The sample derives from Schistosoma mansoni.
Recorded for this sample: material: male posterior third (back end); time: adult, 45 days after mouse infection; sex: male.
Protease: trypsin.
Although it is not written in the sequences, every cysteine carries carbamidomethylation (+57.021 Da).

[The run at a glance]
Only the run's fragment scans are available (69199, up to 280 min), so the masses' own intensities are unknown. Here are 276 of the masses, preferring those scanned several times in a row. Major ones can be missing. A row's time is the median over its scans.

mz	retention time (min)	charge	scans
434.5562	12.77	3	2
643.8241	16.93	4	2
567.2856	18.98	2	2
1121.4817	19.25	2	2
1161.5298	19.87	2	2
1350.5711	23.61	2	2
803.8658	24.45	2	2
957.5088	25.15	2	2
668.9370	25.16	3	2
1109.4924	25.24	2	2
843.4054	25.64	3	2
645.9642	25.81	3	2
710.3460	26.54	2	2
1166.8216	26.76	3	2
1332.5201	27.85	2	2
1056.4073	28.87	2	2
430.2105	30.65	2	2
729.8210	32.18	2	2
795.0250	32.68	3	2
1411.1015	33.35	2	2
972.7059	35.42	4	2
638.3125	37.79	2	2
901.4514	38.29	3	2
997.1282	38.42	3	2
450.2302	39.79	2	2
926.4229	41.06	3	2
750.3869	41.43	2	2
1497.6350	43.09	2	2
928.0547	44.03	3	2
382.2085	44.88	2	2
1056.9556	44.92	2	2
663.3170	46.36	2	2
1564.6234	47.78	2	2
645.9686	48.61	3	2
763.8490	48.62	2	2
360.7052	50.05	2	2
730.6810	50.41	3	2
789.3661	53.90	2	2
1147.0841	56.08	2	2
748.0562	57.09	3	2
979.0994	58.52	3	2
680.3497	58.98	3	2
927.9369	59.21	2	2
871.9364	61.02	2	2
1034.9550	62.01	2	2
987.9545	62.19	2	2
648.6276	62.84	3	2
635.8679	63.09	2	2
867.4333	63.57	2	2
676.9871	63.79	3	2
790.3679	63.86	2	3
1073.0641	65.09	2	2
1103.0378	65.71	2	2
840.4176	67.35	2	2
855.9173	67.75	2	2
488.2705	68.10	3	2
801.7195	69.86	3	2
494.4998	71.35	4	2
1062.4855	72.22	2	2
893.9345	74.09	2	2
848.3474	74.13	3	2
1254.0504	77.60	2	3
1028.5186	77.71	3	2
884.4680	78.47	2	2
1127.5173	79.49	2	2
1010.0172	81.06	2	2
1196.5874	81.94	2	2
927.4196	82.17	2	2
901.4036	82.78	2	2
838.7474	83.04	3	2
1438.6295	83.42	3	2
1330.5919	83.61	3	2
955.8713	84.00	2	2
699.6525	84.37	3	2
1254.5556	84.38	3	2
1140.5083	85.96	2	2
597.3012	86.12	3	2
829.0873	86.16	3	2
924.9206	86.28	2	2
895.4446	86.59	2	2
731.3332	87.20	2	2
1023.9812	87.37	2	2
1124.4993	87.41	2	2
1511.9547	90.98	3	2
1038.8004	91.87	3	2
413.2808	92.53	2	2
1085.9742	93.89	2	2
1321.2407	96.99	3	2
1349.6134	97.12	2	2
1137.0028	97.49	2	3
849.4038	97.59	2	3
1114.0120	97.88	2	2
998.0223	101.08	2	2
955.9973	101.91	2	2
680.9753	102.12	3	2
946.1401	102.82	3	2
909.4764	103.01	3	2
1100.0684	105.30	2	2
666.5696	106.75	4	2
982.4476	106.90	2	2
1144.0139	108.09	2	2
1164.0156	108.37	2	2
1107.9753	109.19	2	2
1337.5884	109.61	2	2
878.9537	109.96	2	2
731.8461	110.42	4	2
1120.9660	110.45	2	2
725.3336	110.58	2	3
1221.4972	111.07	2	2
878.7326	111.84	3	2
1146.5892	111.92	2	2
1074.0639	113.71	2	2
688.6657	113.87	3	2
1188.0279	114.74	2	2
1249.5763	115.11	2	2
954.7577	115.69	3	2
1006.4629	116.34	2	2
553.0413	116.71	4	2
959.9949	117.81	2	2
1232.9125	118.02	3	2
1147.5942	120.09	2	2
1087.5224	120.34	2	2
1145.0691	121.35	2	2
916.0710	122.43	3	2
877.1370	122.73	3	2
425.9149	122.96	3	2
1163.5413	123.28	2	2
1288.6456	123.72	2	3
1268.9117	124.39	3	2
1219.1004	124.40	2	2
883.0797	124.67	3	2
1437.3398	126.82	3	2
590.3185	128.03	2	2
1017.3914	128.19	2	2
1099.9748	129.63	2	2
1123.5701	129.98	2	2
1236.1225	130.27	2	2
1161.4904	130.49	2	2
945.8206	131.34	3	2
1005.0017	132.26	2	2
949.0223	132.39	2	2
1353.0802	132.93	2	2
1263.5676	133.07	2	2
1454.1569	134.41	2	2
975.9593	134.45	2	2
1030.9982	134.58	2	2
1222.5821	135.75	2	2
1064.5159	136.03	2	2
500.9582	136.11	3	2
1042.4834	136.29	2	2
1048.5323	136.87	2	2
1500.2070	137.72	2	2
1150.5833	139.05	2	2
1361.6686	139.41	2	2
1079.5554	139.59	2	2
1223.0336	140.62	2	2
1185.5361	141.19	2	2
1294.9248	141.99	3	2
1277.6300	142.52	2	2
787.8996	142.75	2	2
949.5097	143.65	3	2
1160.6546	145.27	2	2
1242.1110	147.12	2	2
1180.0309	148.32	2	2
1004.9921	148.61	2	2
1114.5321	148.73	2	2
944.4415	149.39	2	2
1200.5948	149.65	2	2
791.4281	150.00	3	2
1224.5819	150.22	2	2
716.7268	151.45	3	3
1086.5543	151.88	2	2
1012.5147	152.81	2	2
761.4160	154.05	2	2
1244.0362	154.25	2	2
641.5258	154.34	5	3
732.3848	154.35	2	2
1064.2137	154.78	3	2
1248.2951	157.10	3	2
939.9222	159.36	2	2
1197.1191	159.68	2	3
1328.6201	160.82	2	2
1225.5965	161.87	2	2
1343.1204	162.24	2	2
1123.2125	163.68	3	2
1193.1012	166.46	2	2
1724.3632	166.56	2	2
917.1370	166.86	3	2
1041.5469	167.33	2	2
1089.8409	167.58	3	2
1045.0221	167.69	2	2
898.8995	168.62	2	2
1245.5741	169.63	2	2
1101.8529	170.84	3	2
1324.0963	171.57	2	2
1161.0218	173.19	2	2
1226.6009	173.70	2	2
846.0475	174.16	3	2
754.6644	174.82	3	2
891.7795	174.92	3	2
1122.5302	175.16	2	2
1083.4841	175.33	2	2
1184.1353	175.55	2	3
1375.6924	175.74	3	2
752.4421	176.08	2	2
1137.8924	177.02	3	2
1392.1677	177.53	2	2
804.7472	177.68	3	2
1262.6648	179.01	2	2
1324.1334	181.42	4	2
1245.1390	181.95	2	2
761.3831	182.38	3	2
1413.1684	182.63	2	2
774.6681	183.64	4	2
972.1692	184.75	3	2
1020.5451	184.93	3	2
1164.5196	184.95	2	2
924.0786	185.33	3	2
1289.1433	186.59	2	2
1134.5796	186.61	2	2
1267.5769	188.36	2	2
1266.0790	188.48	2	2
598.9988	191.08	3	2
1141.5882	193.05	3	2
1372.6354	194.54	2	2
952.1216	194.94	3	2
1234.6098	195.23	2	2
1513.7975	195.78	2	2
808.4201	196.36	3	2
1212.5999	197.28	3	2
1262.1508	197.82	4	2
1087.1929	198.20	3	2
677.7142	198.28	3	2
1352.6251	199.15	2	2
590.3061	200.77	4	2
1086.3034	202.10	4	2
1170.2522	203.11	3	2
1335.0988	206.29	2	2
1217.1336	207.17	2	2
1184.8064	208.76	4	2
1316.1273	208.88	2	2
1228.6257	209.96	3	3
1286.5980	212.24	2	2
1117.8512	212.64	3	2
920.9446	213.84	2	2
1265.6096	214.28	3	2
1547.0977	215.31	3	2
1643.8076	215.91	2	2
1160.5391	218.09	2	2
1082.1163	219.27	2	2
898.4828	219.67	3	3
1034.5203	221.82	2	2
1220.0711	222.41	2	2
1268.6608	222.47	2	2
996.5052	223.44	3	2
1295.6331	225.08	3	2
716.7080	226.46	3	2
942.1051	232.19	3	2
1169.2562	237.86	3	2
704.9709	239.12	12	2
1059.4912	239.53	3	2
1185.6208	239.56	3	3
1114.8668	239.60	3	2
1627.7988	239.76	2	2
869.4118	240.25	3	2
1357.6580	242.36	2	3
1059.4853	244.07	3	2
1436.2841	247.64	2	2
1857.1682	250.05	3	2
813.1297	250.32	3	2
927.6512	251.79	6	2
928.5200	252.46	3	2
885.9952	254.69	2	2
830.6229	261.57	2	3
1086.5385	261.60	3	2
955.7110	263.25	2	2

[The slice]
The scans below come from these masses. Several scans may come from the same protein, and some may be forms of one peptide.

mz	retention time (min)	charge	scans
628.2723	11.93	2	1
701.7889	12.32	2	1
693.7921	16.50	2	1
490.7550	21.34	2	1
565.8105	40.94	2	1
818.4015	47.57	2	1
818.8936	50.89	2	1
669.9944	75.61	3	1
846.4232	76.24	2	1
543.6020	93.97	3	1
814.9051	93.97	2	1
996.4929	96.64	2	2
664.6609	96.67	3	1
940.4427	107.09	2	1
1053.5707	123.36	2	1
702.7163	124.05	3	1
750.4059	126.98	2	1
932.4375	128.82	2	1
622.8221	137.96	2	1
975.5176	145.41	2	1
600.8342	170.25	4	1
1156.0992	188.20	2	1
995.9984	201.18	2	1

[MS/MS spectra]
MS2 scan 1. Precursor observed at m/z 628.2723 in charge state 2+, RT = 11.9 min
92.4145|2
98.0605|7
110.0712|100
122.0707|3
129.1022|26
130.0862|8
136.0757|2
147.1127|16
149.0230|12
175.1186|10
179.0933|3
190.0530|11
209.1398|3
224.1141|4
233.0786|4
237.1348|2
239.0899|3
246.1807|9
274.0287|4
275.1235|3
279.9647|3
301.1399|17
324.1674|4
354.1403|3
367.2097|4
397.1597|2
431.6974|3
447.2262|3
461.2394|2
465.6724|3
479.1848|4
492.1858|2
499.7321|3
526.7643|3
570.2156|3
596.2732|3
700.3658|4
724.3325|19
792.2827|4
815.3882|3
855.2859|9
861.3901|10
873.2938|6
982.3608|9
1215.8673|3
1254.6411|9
Rank 1: (+42.01)-M(+15.99)NHDTESHVK
Probability: 0.99
Protein: Paramyosin (P06198)
Ions assigned:
* 147.1127 = y1+
* 246.1807 = y2+
* 700.3658 = y6+
* 815.3882 = y7+
* 190.0530 = b1+
* 129.1022 = y1-H2O+
* 130.0862 = y1-NH3+
* 492.1858 = b4-CH4SO+
* 855.2859 = b7-H2O+
* 596.2732 = prec-CH4SO++
* 209.1398 = int(HV-CO)
* 237.1348 = int(HV)
* 324.1674 = int(SHV)
* 354.1403 = int(HDT)
* 110.0712 = immonium H

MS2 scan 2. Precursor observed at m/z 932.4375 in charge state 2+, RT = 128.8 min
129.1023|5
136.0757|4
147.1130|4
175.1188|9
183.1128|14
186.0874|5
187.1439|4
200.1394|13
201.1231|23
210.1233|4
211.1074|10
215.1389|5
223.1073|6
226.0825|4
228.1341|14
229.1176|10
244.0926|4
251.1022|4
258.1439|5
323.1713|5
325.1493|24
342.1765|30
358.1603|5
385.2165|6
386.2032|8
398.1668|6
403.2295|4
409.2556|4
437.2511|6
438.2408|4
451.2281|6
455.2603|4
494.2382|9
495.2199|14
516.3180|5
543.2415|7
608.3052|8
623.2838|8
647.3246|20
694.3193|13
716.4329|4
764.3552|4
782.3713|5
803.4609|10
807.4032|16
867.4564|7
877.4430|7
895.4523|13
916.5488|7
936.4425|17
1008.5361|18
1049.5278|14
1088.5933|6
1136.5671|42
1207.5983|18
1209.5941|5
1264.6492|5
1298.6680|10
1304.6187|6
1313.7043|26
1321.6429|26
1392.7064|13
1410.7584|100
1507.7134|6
Rank 1: DLENANASLELAETSMR
Probability: 0.99
Protein: Paramyosin (P06198)
Ions assigned:
* 175.1188 = y1+
* 494.2382 = y4+
* 623.2838 = y5+
* 694.3193 = y6+
* 807.4032 = y7+
* 936.4425 = y8+
* 1049.5278 = y9+
* 1136.5671 = y10+
* 1207.5983 = y11+
* 1321.6429 = y12+
* 229.1176 = b2+
* 358.1603 = b3+
* 543.2415 = b5+
* 1304.6187 = y12-NH3+
* 211.1074 = b2-H2O+
* 201.1231 = a2+
* 386.2032 = int(NASL)

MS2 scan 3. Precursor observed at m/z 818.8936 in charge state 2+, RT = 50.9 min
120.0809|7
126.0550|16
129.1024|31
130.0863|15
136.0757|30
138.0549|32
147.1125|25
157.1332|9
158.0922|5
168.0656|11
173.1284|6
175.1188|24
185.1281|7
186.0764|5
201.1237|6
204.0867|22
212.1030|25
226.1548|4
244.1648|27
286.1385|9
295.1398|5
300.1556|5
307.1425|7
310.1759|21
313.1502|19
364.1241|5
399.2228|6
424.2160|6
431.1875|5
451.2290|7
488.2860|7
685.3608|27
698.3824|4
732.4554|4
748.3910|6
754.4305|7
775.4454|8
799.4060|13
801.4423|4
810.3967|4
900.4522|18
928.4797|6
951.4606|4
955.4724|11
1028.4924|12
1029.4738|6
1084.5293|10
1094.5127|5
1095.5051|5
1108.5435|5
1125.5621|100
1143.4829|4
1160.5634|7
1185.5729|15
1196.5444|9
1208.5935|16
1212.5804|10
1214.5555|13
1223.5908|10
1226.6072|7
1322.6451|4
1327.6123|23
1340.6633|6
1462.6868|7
Rank 1: LADELRQEQ(+0.98)ENYK
Probability: 0.75
Other candidates: LADELRQ(+0.98)EQENYK (0.15); LADELRQEQEN(+0.98)YK (0.10)
Protein: a variant or close relative of Paramyosin (P06198)
Ions assigned, taking the likeliest candidate:
* 147.1125 = y1+
* 310.1759 = y2+
* 424.2160 = y3+
* 1095.5051 = y8+
* 1208.5935 = y9+
* 185.1281 = b2+
* 300.1556 = b3+
* 698.3824 = b6+
* 1084.5293 = b9+
* 1327.6123 = b11+
* 129.1024 = y1-H2O+
* 130.0863 = y1-NH3+
* 1196.5444 = b10-NH3+
* 157.1332 = a2+
* 136.0757 = immonium Y

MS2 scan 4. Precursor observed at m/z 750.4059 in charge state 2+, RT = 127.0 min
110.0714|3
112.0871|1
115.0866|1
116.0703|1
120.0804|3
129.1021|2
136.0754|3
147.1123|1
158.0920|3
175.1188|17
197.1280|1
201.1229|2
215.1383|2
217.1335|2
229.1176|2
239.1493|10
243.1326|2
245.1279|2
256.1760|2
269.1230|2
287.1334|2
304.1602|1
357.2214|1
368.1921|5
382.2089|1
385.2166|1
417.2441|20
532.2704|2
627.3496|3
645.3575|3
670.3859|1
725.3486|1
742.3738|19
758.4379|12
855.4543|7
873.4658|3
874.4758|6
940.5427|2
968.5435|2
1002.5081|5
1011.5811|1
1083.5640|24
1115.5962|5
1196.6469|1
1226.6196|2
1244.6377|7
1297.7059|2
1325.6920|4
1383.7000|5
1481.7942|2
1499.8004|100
Rank 1: VRELEDLLDLER
Probability: 0.99
Protein: Paramyosin (P06198)
Ions assigned:
* 175.1188 = y1+
* 304.1602 = y2+
* 417.2441 = y3+
* 532.2704 = y4+
* 645.3575 = y5+
* 758.4379 = y6+
* 873.4658 = y7+
* 1002.5081 = y8+
* 1115.5962 = y9+
* 1244.6377 = y10+
* 256.1760 = b2+
* 385.2166 = b3+
* 627.3496 = b5+
* 742.3738 = b6+
* 855.4543 = b7+
* 968.5435 = b8+
* 1083.5640 = b9+
* 1196.6469 = b10+
* 1325.6920 = b11+
* 158.0920 = y1-NH3+
* 287.1334 = y2-NH3+
* 1226.6196 = y10-H2O+
* 1383.7000 = y11-NH3+
* 239.1493 = b2-NH3+
* 368.1921 = b3-NH3+
* 725.3486 = b6-NH3+
* 357.2214 = a3+
* 940.5427 = a8+
* 1499.8004 = prec+
* 201.1229 = int(DL-CO)
* 215.1383 = int(EL-CO)
* 229.1176 = int(DL)
* 243.1326 = int(EL)
* 112.0871 = immonium R-NH3

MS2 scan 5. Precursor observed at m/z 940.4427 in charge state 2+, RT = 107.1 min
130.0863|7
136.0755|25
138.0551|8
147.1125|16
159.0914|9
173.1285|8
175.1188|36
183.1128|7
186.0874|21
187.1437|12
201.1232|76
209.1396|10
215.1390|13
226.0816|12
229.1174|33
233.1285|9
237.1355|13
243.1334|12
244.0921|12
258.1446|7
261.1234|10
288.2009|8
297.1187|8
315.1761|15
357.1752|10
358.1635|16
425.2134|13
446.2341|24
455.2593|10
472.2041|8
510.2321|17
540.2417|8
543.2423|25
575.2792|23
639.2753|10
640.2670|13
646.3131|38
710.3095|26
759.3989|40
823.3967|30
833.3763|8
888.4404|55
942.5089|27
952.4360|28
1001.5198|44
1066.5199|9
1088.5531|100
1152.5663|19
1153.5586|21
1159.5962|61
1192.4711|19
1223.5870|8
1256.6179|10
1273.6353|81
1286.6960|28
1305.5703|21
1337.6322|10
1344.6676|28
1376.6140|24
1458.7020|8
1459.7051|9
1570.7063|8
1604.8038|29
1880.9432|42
Relative to scan 2, this peptide measures about 16.01 Da heavier. Shared peaks include that scan's b2+, b3+, b5+ and y1+. Moved by the same mass: that scan's y7+ to 823.3967, y8+ to 952.4360, y10+ to 1152.5663, y11+ to 1223.5870, y12+ to 1337.6322.
Rank 1: DLENANASLELAETSM(+15.99)R
Probability: 0.99
Protein: Paramyosin (P06198)
Ions assigned:
* 175.1188 = y1+
* 510.2321 = y4+
* 639.2753 = y5+
* 710.3095 = y6+
* 823.3967 = y7+
* 952.4360 = y8+
* 1152.5663 = y10+
* 1223.5870 = y11+
* 1337.6322 = y12+
* 229.1174 = b2+
* 358.1635 = b3+
* 472.2041 = b4+
* 543.2423 = b5+
* 446.2341 = y4-CH4SO+
* 575.2792 = y5-CH4SO+
* 646.3131 = y6-CH4SO+
* 759.3989 = y7-CH4SO+
* 888.4404 = y8-CH4SO+
* 1001.5198 = y9-CH4SO+
* 1088.5531 = y10-CH4SO+
* 1159.5962 = y11-CH4SO+
* 1273.6353 = y12-CH4SO+
* 1344.6676 = y13-CH4SO+
* 640.2670 = b6-NH3+
* 201.1232 = a2+
* 357.1752 = int(LEN)

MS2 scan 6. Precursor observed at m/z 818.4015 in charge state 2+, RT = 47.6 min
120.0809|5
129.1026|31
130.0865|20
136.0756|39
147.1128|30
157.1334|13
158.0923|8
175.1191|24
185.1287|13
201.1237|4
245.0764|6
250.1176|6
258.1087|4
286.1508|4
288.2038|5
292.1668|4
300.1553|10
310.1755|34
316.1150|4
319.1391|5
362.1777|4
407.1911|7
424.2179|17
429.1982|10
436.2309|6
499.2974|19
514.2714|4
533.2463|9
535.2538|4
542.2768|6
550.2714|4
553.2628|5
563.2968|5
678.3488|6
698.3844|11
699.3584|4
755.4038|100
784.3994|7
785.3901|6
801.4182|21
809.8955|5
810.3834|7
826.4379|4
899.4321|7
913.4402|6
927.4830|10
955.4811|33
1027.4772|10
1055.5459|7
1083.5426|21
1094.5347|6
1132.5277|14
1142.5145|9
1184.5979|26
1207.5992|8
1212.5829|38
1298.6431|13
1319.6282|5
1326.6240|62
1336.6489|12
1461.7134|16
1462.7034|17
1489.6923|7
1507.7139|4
Rank 1: LADELRQEQENYK
Probability: 0.99
Protein: a variant or close relative of Paramyosin (P06198)
Ions assigned:
* 147.1128 = y1+
* 310.1755 = y2+
* 424.2179 = y3+
* 553.2628 = y4+
* 1094.5347 = y8+
* 1207.5992 = y9+
* 1336.6489 = y10+
* 185.1287 = b2+
* 300.1553 = b3+
* 429.1982 = b4+
* 542.2768 = b5+
* 698.3844 = b6+
* 826.4379 = b7+
* 955.4811 = b8+
* 1083.5426 = b9+
* 1212.5829 = b10+
* 1326.6240 = b11+
* 1489.6923 = b12+
* 129.1026 = y1-H2O+
* 130.0865 = y1-NH3+
* 292.1668 = y2-H2O+
* 407.1911 = y3-NH3+
* 535.2538 = y4-H2O+
* 1319.6282 = y10-NH3+
* 157.1334 = a2+
* 927.4830 = a8+
* 1055.5459 = a9+
* 1184.5979 = a10+
* 809.8955 = prec-NH3++
* 245.0764 = int(DE)
* 258.1087 = int(QE)
* 316.1150 = int(ADE)
* 136.0756 = immonium Y

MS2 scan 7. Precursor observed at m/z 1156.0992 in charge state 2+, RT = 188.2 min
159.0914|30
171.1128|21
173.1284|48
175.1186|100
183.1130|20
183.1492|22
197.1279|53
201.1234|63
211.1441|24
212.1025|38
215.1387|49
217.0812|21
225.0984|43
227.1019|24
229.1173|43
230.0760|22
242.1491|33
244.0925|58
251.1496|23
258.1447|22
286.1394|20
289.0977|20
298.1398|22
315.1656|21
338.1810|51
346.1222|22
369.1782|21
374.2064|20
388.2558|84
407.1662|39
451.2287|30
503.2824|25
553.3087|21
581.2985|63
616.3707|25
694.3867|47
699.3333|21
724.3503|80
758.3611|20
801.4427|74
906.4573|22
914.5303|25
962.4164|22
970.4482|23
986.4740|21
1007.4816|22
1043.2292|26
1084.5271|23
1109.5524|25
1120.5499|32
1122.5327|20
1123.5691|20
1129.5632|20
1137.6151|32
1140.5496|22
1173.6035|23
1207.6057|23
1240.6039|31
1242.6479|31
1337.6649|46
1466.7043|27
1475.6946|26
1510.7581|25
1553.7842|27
Rank 1: DKSHLIM(+15.99)EVDNVLGQLDGALK
Probability: 0.90
Protein: Paramyosin (P06198)
Ions assigned:
* 388.2558 = y4+
* 503.2824 = y5+
* 616.3707 = y6+
* 801.4427 = y8+
* 914.5303 = y9+
* 1242.6479 = y12+
* 581.2985 = b5+
* 694.3867 = b6+
* 970.4482 = b8+
* 699.3333 = b12++
* 1510.7581 = b13+
* 227.1019 = b2-NH3+
* 553.3087 = a5+
* 242.1491 = int(GAL)
* 244.0925 = int(DGA)
* 286.1394 = int(LDG)
* 338.1810 = int(SHL)

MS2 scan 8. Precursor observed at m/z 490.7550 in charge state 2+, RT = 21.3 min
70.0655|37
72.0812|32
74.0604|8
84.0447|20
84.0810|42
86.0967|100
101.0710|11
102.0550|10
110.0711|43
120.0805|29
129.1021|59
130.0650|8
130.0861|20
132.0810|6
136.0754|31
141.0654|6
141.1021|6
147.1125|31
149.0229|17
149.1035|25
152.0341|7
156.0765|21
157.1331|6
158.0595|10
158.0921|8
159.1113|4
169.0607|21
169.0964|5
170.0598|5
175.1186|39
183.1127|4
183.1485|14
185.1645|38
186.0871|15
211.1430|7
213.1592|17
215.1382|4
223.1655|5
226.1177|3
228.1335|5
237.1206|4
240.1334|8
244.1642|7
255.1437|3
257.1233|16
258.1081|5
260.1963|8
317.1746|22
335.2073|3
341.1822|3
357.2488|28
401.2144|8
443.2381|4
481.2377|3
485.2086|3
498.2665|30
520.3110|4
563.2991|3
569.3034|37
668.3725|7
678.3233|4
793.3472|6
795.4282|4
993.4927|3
Rank 1: GQSTSYPIK
Probability: 0.99
Protein: Putative preprotein translocase secy subunit (Sec61) (G4VHS1)
Ions assigned:
* 147.1125 = y1+
* 260.1963 = y2+
* 357.2488 = y3+
* 520.3110 = y4+
* 795.4282 = y7+
* 186.0871 = b2+
* 129.1021 = y1-H2O+
* 130.0861 = y1-NH3+
* 169.0607 = b2-NH3+
* 158.0921 = a2+
* 70.0655 = immonium P
* 74.0604 = immonium T
* 84.0447 = immonium Q-NH3
* 84.0810 = immonium K-NH3
* 86.0967 = immonium L/I
* 101.0710 = immonium Q
* 136.0754 = immonium Y

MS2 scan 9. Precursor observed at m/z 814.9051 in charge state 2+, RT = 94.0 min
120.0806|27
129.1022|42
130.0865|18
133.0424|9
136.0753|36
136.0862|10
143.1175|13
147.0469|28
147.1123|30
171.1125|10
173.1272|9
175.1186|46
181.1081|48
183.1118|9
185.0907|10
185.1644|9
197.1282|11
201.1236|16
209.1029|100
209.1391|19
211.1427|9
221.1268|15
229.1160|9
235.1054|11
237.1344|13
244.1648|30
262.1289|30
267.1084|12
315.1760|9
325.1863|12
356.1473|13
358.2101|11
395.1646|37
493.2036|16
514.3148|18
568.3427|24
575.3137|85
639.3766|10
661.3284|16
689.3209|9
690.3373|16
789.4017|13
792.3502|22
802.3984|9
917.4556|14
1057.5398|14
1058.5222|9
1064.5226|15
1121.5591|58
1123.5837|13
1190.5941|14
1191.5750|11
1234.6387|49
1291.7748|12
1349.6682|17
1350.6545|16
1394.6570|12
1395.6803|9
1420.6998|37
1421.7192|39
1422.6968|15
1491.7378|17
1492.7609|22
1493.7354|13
Rank 1: HAADLGFQVDALSER
Probability: 0.99
Protein: Paramyosin (P06198)
Ions assigned:
* 175.1186 = y1+
* 575.3137 = y5+
* 690.3373 = y6+
* 789.4017 = y7+
* 917.4556 = y8+
* 1064.5226 = y9+
* 1121.5591 = y10+
* 1234.6387 = y11+
* 1349.6682 = y12+
* 1420.6998 = y13+
* 1491.7378 = y14+
* 209.1029 = b2+
* 395.1646 = b4+
* 262.1289 = b3-H2O+
* 181.1081 = a2+
* 143.1175 = int(LG-CO)
* 171.1125 = int(LG)
* 173.1272 = int(LS-CO)
* 183.1118 = int(LS-H2O)
* 201.1236 = int(LS)
* 229.1160 = int(DL)
* 120.0806 = immonium F

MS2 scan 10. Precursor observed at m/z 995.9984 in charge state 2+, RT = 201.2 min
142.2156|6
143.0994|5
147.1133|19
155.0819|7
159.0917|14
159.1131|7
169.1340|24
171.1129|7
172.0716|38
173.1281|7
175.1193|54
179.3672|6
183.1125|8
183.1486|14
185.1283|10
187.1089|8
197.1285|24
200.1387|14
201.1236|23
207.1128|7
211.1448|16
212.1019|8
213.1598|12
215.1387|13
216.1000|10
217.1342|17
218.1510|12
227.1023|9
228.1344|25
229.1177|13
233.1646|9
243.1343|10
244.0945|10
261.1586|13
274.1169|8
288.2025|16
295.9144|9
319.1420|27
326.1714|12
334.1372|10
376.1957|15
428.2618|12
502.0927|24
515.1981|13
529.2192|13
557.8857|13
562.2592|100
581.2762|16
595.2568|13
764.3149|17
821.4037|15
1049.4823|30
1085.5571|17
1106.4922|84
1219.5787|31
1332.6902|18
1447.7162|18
Rank 1: GNFIINLLGVWSDGEGGSR
Probability: 0.99
Protein: Putative preprotein translocase secy subunit (Sec61) (G4VHS1)
Ions assigned:
* 175.1193 = y1+
* 376.1957 = y4+
* 562.2592 = y6+
* 764.3149 = y8+
* 1049.4823 = y10+
* 1106.4922 = y11+
* 1219.5787 = y12+
* 172.0716 = b2+
* 319.1420 = b3+
* 171.1129 = int(LG)
* 200.1387 = int(IN-CO)
* 228.1344 = int(IN)
* 233.1646 = int(FI-CO)
* 244.0945 = int(GEG)
* 261.1586 = int(FI)
* 159.0917 = immonium W

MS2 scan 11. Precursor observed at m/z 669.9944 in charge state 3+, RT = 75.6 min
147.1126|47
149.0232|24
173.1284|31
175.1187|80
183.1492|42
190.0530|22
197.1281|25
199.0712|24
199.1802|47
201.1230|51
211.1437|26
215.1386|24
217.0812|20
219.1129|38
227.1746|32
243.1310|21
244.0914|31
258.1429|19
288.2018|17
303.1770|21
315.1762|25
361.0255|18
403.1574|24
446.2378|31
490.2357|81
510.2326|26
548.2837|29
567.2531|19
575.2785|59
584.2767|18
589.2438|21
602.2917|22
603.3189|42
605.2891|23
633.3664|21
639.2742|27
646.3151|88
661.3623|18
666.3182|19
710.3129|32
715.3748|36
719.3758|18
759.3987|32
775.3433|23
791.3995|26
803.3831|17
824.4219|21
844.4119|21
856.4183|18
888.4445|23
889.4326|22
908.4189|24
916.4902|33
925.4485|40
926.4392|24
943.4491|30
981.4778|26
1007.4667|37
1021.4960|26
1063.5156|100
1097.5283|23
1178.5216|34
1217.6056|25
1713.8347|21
Compared with scan 5, the neutral mass is about 128.09 Da heavier. Shared peaks include that scan's y1+, y4+, y5+ and y6+.
Rank 1: KDLENANASLELAETSM(+15.99)R
Probability: 0.90
Protein: Paramyosin (P06198)
Ions assigned:
* 175.1187 = y1+
* 510.2326 = y4+
* 639.2742 = y5+
* 710.3129 = y6+
* 856.4183 = b8+
* 943.4491 = b9+
* 446.2378 = y4-CH4SO+
* 575.2785 = y5-CH4SO+
* 646.3151 = y6-CH4SO+
* 759.3987 = y7-CH4SO+
* 888.4445 = y8-CH4SO+
* 584.2767 = b11-H2O++
* 791.3995 = b15-H2O++
* 908.4189 = b17-H2O++

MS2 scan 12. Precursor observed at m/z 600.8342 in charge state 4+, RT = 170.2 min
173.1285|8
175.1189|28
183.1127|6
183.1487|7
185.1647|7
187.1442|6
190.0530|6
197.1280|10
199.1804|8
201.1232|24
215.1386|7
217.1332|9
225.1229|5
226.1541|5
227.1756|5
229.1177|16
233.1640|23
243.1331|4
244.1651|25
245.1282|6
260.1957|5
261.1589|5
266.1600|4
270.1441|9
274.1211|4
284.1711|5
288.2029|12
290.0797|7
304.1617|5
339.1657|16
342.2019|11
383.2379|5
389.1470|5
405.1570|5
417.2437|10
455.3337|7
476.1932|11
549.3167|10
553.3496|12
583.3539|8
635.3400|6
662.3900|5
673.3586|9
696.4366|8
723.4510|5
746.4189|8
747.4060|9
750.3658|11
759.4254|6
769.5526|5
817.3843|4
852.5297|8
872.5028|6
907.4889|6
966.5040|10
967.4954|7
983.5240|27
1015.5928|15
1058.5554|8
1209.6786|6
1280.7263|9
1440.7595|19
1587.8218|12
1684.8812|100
Rank 1: FLDIVKPFCAILPEISRPER
Probability: 0.90
Protein: Putative preprotein translocase secy subunit (Sec61) (G4VHS1)
Ions assigned:
* 175.1189 = y1+
* 304.1617 = y2+
* 983.5240 = y8+
* 1209.6786 = y10+
* 1280.7263 = y11+
* 1440.7595 = y12+
* 1587.8218 = y13+
* 1684.8812 = y14+
* 261.1589 = b2+
* 966.5040 = y8-NH3+
* 233.1640 = a2+
* 342.2019 = int(LDI)
* 405.1570 = int(PFC)
* 476.1932 = int(PFCA)

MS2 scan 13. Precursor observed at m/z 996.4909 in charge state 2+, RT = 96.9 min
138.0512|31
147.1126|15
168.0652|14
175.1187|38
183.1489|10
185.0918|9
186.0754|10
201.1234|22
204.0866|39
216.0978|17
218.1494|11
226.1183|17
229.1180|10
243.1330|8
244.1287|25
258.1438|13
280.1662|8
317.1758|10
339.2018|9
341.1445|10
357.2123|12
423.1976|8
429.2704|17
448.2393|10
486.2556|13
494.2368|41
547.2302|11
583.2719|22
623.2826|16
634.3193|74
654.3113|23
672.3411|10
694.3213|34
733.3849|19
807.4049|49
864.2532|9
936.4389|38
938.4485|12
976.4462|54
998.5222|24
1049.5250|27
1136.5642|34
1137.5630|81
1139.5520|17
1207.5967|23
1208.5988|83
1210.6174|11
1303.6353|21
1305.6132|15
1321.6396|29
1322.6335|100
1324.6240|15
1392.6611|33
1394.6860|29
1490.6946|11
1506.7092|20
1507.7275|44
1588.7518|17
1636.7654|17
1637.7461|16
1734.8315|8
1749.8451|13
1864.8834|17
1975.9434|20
Against scan 11, this peptide measures about 15.99 Da lighter. Recurring here: scan 11's y1+. Shifted by that mass: scan 11's y4+ to 494.2368, y5+ to 623.2826, y6+ to 694.3213.
Rank 1: KDLENANASLELAETSMR
Probability: 0.99
Protein: Paramyosin (P06198)
Ions assigned:
* 175.1187 = y1+
* 494.2368 = y4+
* 623.2826 = y5+
* 694.3213 = y6+
* 807.4049 = y7+
* 936.4389 = y8+
* 1049.5250 = y9+
* 1136.5642 = y10+
* 1207.5967 = y11+
* 1321.6396 = y12+
* 1392.6611 = y13+
* 1506.7092 = y14+
* 244.1287 = b2+
* 357.2123 = b3+
* 486.2556 = b4+
* 1303.6353 = y12-H2O+
* 226.1183 = b2-H2O+
* 339.2018 = b3-H2O+
* 583.2719 = b5-NH3+
* 654.3113 = b6-NH3+

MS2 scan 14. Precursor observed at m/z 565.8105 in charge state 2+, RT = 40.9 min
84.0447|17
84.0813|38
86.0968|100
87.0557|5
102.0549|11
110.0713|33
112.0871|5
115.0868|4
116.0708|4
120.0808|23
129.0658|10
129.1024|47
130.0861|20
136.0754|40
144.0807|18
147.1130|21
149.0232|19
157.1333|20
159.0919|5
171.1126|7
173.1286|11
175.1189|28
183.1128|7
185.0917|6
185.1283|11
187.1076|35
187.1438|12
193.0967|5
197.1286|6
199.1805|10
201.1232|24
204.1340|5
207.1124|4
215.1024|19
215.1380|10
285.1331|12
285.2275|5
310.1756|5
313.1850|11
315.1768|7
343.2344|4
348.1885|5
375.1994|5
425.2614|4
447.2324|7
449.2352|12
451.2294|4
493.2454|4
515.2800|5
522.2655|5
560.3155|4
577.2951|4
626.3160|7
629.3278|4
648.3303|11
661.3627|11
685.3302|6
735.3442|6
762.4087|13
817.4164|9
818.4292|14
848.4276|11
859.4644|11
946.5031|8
Rank 1: AISPTTINTGR
Probability: 0.99
Protein: Putative preprotein translocase secy subunit (Sec61) (G4VHS1)
Ions assigned:
* 175.1189 = y1+
* 447.2324 = y4+
* 560.3155 = y5+
* 661.3627 = y6+
* 762.4087 = y7+
* 859.4644 = y8+
* 946.5031 = y9+
* 185.1283 = b2+
* 315.1768 = y3-H2O+
* 157.1333 = a2+
* 86.0968 = immonium L/I
* 87.0557 = immonium N
* 112.0871 = immonium R-NH3

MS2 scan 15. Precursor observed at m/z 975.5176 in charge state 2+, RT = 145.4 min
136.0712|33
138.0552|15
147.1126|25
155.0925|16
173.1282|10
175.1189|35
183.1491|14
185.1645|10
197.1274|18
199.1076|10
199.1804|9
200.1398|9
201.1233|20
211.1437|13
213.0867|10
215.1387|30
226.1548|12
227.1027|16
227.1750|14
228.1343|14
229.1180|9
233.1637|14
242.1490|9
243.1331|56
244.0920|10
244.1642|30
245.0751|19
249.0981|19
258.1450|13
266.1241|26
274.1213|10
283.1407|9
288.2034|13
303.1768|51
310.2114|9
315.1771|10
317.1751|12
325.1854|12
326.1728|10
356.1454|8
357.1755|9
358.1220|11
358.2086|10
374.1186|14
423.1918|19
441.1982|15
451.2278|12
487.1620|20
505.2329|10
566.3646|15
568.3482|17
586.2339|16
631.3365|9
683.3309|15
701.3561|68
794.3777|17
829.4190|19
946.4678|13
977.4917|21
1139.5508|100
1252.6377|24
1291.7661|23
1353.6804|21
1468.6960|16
Rank 1: HQTALNELALEVENLQK
Probability: 0.90
Protein: Paramyosin (P06198)
Ions assigned:
* 147.1126 = y1+
* 631.3365 = y5+
* 266.1241 = b2+
* 794.3777 = b7+
* 258.1450 = y2-NH3+
* 249.0981 = b2-NH3+
* 829.4190 = b15-H2O++

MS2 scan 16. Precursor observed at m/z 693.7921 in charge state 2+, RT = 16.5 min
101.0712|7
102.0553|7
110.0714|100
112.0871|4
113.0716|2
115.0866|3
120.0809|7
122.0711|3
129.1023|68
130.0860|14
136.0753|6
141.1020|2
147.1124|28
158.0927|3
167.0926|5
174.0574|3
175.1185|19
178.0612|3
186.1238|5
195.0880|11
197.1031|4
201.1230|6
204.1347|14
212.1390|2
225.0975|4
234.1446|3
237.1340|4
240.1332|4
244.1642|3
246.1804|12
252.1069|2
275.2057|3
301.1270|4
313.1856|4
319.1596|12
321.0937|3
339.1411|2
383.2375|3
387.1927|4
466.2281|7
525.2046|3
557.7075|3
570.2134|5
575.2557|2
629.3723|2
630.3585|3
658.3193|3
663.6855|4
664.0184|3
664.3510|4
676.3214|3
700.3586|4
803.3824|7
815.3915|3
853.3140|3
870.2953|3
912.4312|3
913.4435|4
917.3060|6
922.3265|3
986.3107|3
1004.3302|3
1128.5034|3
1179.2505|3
Relative to scan 1, the neutral mass is about 131.04 Da heavier. Recurring here: scan 1's y1+, y2+, y6+ and y7+. Shifted by that mass: scan 1's b1+ to 321.0937 (b2+ here).
Rank 1: (+42.01)-MM(+15.99)NHDTESHVK
Probability: 0.85
Other candidates: (+42.01)-M(+15.99)MNHDTESHVK (0.15)
Protein: Paramyosin (P06198)
Ions assigned, taking the likeliest candidate:
* 147.1124 = y1+
* 246.1804 = y2+
* 383.2375 = y3+
* 700.3586 = y6+
* 815.3915 = y7+
* 174.0574 = b1+
* 321.0937 = b2+
* 917.3060 = b7+
* 1004.3302 = b8+
* 129.1023 = y1-H2O+
* 130.0860 = y1-NH3+
* 853.3140 = b7-CH4SO+
* 102.0553 = immonium E
* 110.0714 = immonium H

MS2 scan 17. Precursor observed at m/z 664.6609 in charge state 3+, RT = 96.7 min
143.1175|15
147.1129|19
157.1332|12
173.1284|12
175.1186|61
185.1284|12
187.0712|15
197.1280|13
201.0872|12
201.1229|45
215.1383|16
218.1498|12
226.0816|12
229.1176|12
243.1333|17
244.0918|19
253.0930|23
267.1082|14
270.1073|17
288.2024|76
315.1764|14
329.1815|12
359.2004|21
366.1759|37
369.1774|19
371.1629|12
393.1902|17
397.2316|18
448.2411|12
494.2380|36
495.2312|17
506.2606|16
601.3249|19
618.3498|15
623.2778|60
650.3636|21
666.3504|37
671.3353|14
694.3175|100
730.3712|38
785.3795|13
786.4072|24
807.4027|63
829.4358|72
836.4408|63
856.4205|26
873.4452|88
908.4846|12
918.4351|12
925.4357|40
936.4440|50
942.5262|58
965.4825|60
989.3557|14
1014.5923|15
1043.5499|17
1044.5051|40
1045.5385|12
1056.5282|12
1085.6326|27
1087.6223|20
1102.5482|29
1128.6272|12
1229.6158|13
The same neutral mass as scan 13, at another charge and at about the same time. The peaks in common include scan 13's y1+, y4+, y5+, y6+, y7+ and y8+.
Rank 1: KDLENANASLELAETSMR
Probability: 0.99
Protein: Paramyosin (P06198)
Ions assigned:
* 175.1186 = y1+
* 393.1902 = y3+
* 494.2380 = y4+
* 623.2778 = y5+
* 694.3175 = y6+
* 807.4027 = y7+
* 936.4440 = y8+
* 671.3353 = b6+
* 785.3795 = b7+
* 856.4205 = b8+
* 1056.5282 = b10+
* 918.4351 = y8-H2O+
* 925.4357 = b9-H2O+

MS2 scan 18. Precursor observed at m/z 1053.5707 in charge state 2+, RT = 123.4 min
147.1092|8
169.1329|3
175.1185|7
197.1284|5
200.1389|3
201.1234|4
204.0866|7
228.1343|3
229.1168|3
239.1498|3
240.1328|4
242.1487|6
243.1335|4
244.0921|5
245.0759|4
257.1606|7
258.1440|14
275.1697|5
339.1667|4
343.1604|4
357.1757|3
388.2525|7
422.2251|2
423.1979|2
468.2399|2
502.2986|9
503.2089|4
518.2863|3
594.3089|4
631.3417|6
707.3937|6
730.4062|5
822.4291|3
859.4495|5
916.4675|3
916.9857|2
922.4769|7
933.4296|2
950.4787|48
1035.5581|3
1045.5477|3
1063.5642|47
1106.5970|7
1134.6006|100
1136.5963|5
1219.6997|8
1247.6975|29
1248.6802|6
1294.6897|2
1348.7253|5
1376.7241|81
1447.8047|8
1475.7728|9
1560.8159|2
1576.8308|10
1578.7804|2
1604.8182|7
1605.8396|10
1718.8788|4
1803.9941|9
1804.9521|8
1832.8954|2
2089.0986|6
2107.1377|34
Relative to scan 15, this peptide measures about 156.11 Da heavier. Shared peaks include scan 15's y5+. Moved by the same mass: that scan's b2+ to 422.2251 (b3+ here), b7+ to 950.4787 (b8+ here).
Rank 1: RHQTALNELALEVENLQK
Probability: 0.99
Protein: Paramyosin (P06198)
Ions assigned:
* 275.1697 = y2+
* 388.2525 = y3+
* 502.2986 = y4+
* 631.3417 = y5+
* 730.4062 = y6+
* 859.4495 = y7+
* 422.2251 = b3+
* 594.3089 = b5+
* 707.3937 = b6+
* 950.4787 = b8+
* 1063.5642 = b9+
* 1134.6006 = b10+
* 1247.6975 = b11+
* 1376.7241 = b12+
* 1604.8182 = b14+
* 1718.8788 = b15+
* 257.1606 = y2-H2O+
* 258.1440 = y2-NH3+
* 1045.5477 = b9-H2O+
* 1106.5970 = a10+
* 1348.7253 = a12+
* 1576.8308 = a14+
* 200.1389 = int(LN-CO)
* 201.1234 = int(EV-CO)
* 228.1343 = int(LN)
* 229.1168 = int(EV)
* 242.1487 = int(LQ)
* 243.1335 = int(EL)
* 244.0921 = int(NE)
* 339.1667 = int(LNE-H2O)
* 343.1604 = int(VEN)
* 357.1757 = int(LNE)

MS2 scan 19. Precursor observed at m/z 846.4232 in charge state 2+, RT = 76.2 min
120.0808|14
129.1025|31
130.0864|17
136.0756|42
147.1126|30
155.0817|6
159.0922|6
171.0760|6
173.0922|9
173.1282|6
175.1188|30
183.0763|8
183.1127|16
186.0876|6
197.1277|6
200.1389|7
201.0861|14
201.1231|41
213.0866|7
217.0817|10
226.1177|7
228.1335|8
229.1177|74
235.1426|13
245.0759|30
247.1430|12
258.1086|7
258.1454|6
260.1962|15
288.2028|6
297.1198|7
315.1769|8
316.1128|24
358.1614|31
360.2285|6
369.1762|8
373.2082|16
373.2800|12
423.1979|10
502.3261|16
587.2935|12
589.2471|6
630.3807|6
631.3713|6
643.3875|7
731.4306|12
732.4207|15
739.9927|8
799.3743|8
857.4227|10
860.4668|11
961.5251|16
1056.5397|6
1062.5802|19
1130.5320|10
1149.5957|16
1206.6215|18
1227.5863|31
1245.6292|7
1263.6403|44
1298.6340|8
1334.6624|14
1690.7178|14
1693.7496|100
Rank 1: LDEAGGSTTQ(+0.98)TQELLK
Probability: 0.75
Other candidates: LDEAGGSTTQTQ(+0.98)ELLK (0.20)
Protein: Paramyosin (P06198)
Ions assigned, taking the likeliest candidate:
* 147.1126 = y1+
* 260.1962 = y2+
* 373.2800 = y3+
* 502.3261 = y4+
* 630.3807 = y5+
* 731.4306 = y6+
* 860.4668 = y7+
* 961.5251 = y8+
* 1062.5802 = y9+
* 1149.5957 = y10+
* 1206.6215 = y11+
* 1263.6403 = y12+
* 1334.6624 = y13+
* 229.1177 = b2+
* 358.1614 = b3+
* 129.1025 = y1-H2O+
* 130.0864 = y1-NH3+
* 1245.6292 = y12-H2O+
* 201.1231 = a2+
* 186.0876 = int(AGG)
* 258.1086 = int(EAG)
* 316.1128 = int(DEA)

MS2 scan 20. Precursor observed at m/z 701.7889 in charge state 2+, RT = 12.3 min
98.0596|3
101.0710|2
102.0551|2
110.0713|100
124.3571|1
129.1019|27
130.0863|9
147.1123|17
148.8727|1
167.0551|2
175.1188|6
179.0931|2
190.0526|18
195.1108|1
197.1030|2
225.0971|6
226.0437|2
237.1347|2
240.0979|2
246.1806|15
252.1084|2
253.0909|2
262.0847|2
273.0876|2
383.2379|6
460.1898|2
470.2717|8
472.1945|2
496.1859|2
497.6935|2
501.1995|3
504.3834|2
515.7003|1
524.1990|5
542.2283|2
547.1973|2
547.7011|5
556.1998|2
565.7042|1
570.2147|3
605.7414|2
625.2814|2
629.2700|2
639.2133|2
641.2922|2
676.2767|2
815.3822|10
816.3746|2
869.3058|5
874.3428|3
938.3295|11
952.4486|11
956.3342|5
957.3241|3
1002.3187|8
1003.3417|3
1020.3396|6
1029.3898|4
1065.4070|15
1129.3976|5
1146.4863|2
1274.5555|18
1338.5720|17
Against scan 16, this peptide measures about 15.99 Da heavier. Shared peaks include scan 16's y1+, y2+, y3+ and y7+. Shifted by that mass: scan 16's b1+ to 190.0526, b8+ to 1020.3396.
Rank 1: (+42.01)-M(+15.99)M(+15.99)NHDTESHVK
Probability: 0.99
Protein: Paramyosin (P06198)
Ions assigned:
* 147.1123 = y1+
* 246.1806 = y2+
* 383.2379 = y3+
* 470.2717 = y4+
* 815.3822 = y7+
* 952.4486 = y8+
* 190.0526 = b1+
* 1020.3396 = b8+
* 129.1019 = y1-H2O+
* 130.0863 = y1-NH3+
* 273.0876 = b2-CH4SO+
* 639.2133 = b5-CH4SO+
* 869.3058 = b7-CH4SO+
* 956.3342 = b8-CH4SO+
* 1002.3187 = b8-H2O+
* 197.1030 = int(SH-CO)
* 225.0971 = int(SH)
* 237.1347 = int(HV)
* 252.1084 = int(NH)
* 253.0909 = int(HD)
* 262.0847 = int(M(+15.99)N)
* 102.0551 = immonium E
* 110.0713 = immonium H

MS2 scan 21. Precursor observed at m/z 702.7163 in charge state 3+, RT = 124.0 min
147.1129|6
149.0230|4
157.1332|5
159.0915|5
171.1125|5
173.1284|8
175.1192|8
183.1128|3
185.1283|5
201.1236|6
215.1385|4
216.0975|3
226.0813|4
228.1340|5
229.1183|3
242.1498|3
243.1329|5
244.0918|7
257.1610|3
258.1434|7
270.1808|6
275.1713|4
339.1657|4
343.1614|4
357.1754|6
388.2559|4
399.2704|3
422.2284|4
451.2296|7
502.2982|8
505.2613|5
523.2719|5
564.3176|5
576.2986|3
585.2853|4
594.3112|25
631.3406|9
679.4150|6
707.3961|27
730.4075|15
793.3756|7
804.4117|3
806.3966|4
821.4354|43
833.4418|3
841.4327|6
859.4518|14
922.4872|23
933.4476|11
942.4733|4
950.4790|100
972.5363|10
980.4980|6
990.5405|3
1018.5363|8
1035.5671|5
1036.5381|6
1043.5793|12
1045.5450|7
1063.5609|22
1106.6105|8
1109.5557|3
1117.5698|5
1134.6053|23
The same neutral mass as scan 18, at another charge. Recurring here: that scan's b9+, b10+, y2+, y3+, y4+, y5+, y6+ and y7+.
Rank 1: RHQTALNELALEVENLQK
Probability: 0.99
Protein: Paramyosin (P06198)
Ions assigned:
* 147.1129 = y1+
* 275.1713 = y2+
* 388.2559 = y3+
* 502.2982 = y4+
* 631.3406 = y5+
* 730.4075 = y6+
* 859.4518 = y7+
* 972.5363 = y8+
* 1043.5793 = y9+
* 422.2284 = b3+
* 523.2719 = b4+
* 594.3112 = b5+
* 707.3961 = b6+
* 821.4354 = b7+
* 950.4790 = b8+
* 1063.5609 = b9+
* 1134.6053 = b10+
* 257.1610 = y2-H2O+
* 258.1434 = y2-NH3+
* 841.4327 = y7-H2O+
* 505.2613 = b4-H2O+
* 576.2986 = b5-H2O+
* 804.4117 = b7-NH3+
* 933.4476 = b8-NH3+
* 1045.5450 = b9-H2O+
* 1117.5698 = b10-NH3+
* 922.4872 = a8+
* 1035.5671 = a9+
* 1106.6105 = a10+
* 157.1332 = int(AL-CO)
* 185.1283 = int(AL)
* 201.1236 = int(EV-CO)
* 215.1385 = int(EL-CO)
* 216.0975 = int(NE-CO)
* 226.0813 = int(NE-H2O)
* 228.1340 = int(LN)
* 229.1183 = int(EV)
* 242.1498 = int(LQ)
* 243.1329 = int(EL)
* 244.0918 = int(NE)
* 339.1657 = int(LNE-H2O)
* 343.1614 = int(VEN)
* 357.1754 = int(LNE)

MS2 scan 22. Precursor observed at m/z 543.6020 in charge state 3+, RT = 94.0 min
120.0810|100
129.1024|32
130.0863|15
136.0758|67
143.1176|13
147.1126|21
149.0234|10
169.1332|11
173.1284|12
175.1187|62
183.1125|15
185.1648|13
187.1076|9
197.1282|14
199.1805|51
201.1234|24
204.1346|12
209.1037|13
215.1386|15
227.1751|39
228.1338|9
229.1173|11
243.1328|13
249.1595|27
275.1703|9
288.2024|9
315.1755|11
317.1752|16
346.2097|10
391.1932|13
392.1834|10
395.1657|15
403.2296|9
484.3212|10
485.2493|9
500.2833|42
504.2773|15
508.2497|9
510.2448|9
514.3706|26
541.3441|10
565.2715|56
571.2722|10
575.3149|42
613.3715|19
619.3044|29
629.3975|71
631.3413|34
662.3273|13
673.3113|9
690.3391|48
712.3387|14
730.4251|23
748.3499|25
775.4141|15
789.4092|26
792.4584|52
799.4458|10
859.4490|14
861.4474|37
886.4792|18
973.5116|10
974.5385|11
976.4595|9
The same neutral mass as scan 9, at another charge and at about the same time. Recurring here: that scan's b2+, b4+, y1+, y5+, y6+ and y7+.
Rank 1: HAADLGFQVDALSER
Probability: 0.90
Protein: Paramyosin (P06198)
Ions assigned:
* 175.1187 = y1+
* 391.1932 = y3+
* 504.2773 = y4+
* 575.3149 = y5+
* 690.3391 = y6+
* 789.4092 = y7+
* 209.1037 = b2+
* 395.1657 = b4+
* 508.2497 = b5+
* 565.2715 = b6+
* 712.3387 = b7+
* 673.3113 = y6-NH3+
* 120.0810 = immonium F

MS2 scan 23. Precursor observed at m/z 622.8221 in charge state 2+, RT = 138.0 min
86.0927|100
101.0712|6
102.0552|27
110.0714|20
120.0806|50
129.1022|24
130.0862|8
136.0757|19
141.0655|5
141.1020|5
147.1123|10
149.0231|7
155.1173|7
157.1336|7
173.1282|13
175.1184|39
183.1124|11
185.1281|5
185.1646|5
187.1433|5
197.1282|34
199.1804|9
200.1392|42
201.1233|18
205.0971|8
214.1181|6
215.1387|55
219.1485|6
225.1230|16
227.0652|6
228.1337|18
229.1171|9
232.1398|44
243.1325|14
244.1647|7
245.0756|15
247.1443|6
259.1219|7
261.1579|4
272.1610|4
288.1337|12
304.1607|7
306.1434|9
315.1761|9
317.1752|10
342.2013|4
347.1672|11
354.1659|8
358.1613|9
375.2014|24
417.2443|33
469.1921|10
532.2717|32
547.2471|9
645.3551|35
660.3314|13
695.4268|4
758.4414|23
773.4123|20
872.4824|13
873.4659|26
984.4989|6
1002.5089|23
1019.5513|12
Relative to scan 4, this peptide measures about 255.17 Da lighter. Shared peaks include that scan's y1+, y2+, y3+, y4+, y5+, y6+, y7+ and y8+.
Rank 1: ELEDLLDLER
Probability: 0.99
Protein: Paramyosin (P06198)
Ions assigned:
* 175.1184 = y1+
* 304.1607 = y2+
* 417.2443 = y3+
* 532.2717 = y4+
* 645.3551 = y5+
* 758.4414 = y6+
* 873.4659 = y7+
* 1002.5089 = y8+
* 243.1325 = b2+
* 984.4989 = y8-H2O+
* 225.1230 = b2-H2O+
* 354.1659 = b3-H2O+
* 469.1921 = b4-H2O+
* 102.0552 = a1+
* 215.1387 = a2+
* 342.2013 = int(DLL)
* 358.1613 = int(LED)

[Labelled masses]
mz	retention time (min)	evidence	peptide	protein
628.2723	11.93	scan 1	(+42.01)-M(+15.99)NHDTESHVK	Paramyosin (P06198)
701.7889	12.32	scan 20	(+42.01)-M(+15.99)M(+15.99)NHDTESHVK	Paramyosin (P06198)
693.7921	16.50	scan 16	(+42.01)-MM(+15.99)NHDTESHVK (site uncertain)	Paramyosin (P06198)
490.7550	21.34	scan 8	GQSTSYPIK	Putative preprotein translocase secy subunit (Sec61) (G4VHS1)
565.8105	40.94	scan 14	AISPTTINTGR	Putative preprotein translocase secy subunit (Sec61) (G4VHS1)
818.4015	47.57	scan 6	LADELRQEQENYK	a variant or close relative of Paramyosin (P06198)
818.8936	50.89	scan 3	LADELRQEQ(+0.98)ENYK (site uncertain)	a variant or close relative of Paramyosin (P06198)
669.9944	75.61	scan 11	KDLENANASLELAETSM(+15.99)R	Paramyosin (P06198)
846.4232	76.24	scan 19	LDEAGGSTTQ(+0.98)TQELLK (site uncertain)	Paramyosin (P06198)
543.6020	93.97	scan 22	HAADLGFQVDALSER	Paramyosin (P06198)
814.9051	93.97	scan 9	HAADLGFQVDALSER	Paramyosin (P06198)
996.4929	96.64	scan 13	KDLENANASLELAETSMR	Paramyosin (P06198)
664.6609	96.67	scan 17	KDLENANASLELAETSMR	Paramyosin (P06198)
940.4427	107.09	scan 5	DLENANASLELAETSM(+15.99)R	Paramyosin (P06198)
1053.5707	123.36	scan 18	RHQTALNELALEVENLQK	Paramyosin (P06198)
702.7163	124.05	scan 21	RHQTALNELALEVENLQK	Paramyosin (P06198)
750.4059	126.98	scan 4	VRELEDLLDLER	Paramyosin (P06198)
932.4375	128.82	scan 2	DLENANASLELAETSMR	Paramyosin (P06198)
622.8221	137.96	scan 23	ELEDLLDLER	Paramyosin (P06198)
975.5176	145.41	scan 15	HQTALNELALEVENLQK	Paramyosin (P06198)
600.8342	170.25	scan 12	FLDIVKPFCAILPEISRPER	Putative preprotein translocase secy subunit (Sec61) (G4VHS1)
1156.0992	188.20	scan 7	DKSHLIM(+15.99)EVDNVLGQLDGALK	Paramyosin (P06198)
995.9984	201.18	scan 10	GNFIINLLGVWSDGEGGSR	Putative preprotein translocase secy subunit (Sec61) (G4VHS1)

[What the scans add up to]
- Scans 1, 2, 3, 4, 5, 6, 7, 9, 11, 13, 15, 16, 17, 18, 19, 20, 21, 22 and 23: 12 peptides of Paramyosin (P06198) or of its close relatives.
- Scans 8, 10, 12 and 14: 4 peptides of Putative preprotein translocase secy subunit (Sec61) (G4VHS1). These scans cover residues 5-24, 195-205, 274-282 and 314-332 of its 475 residues.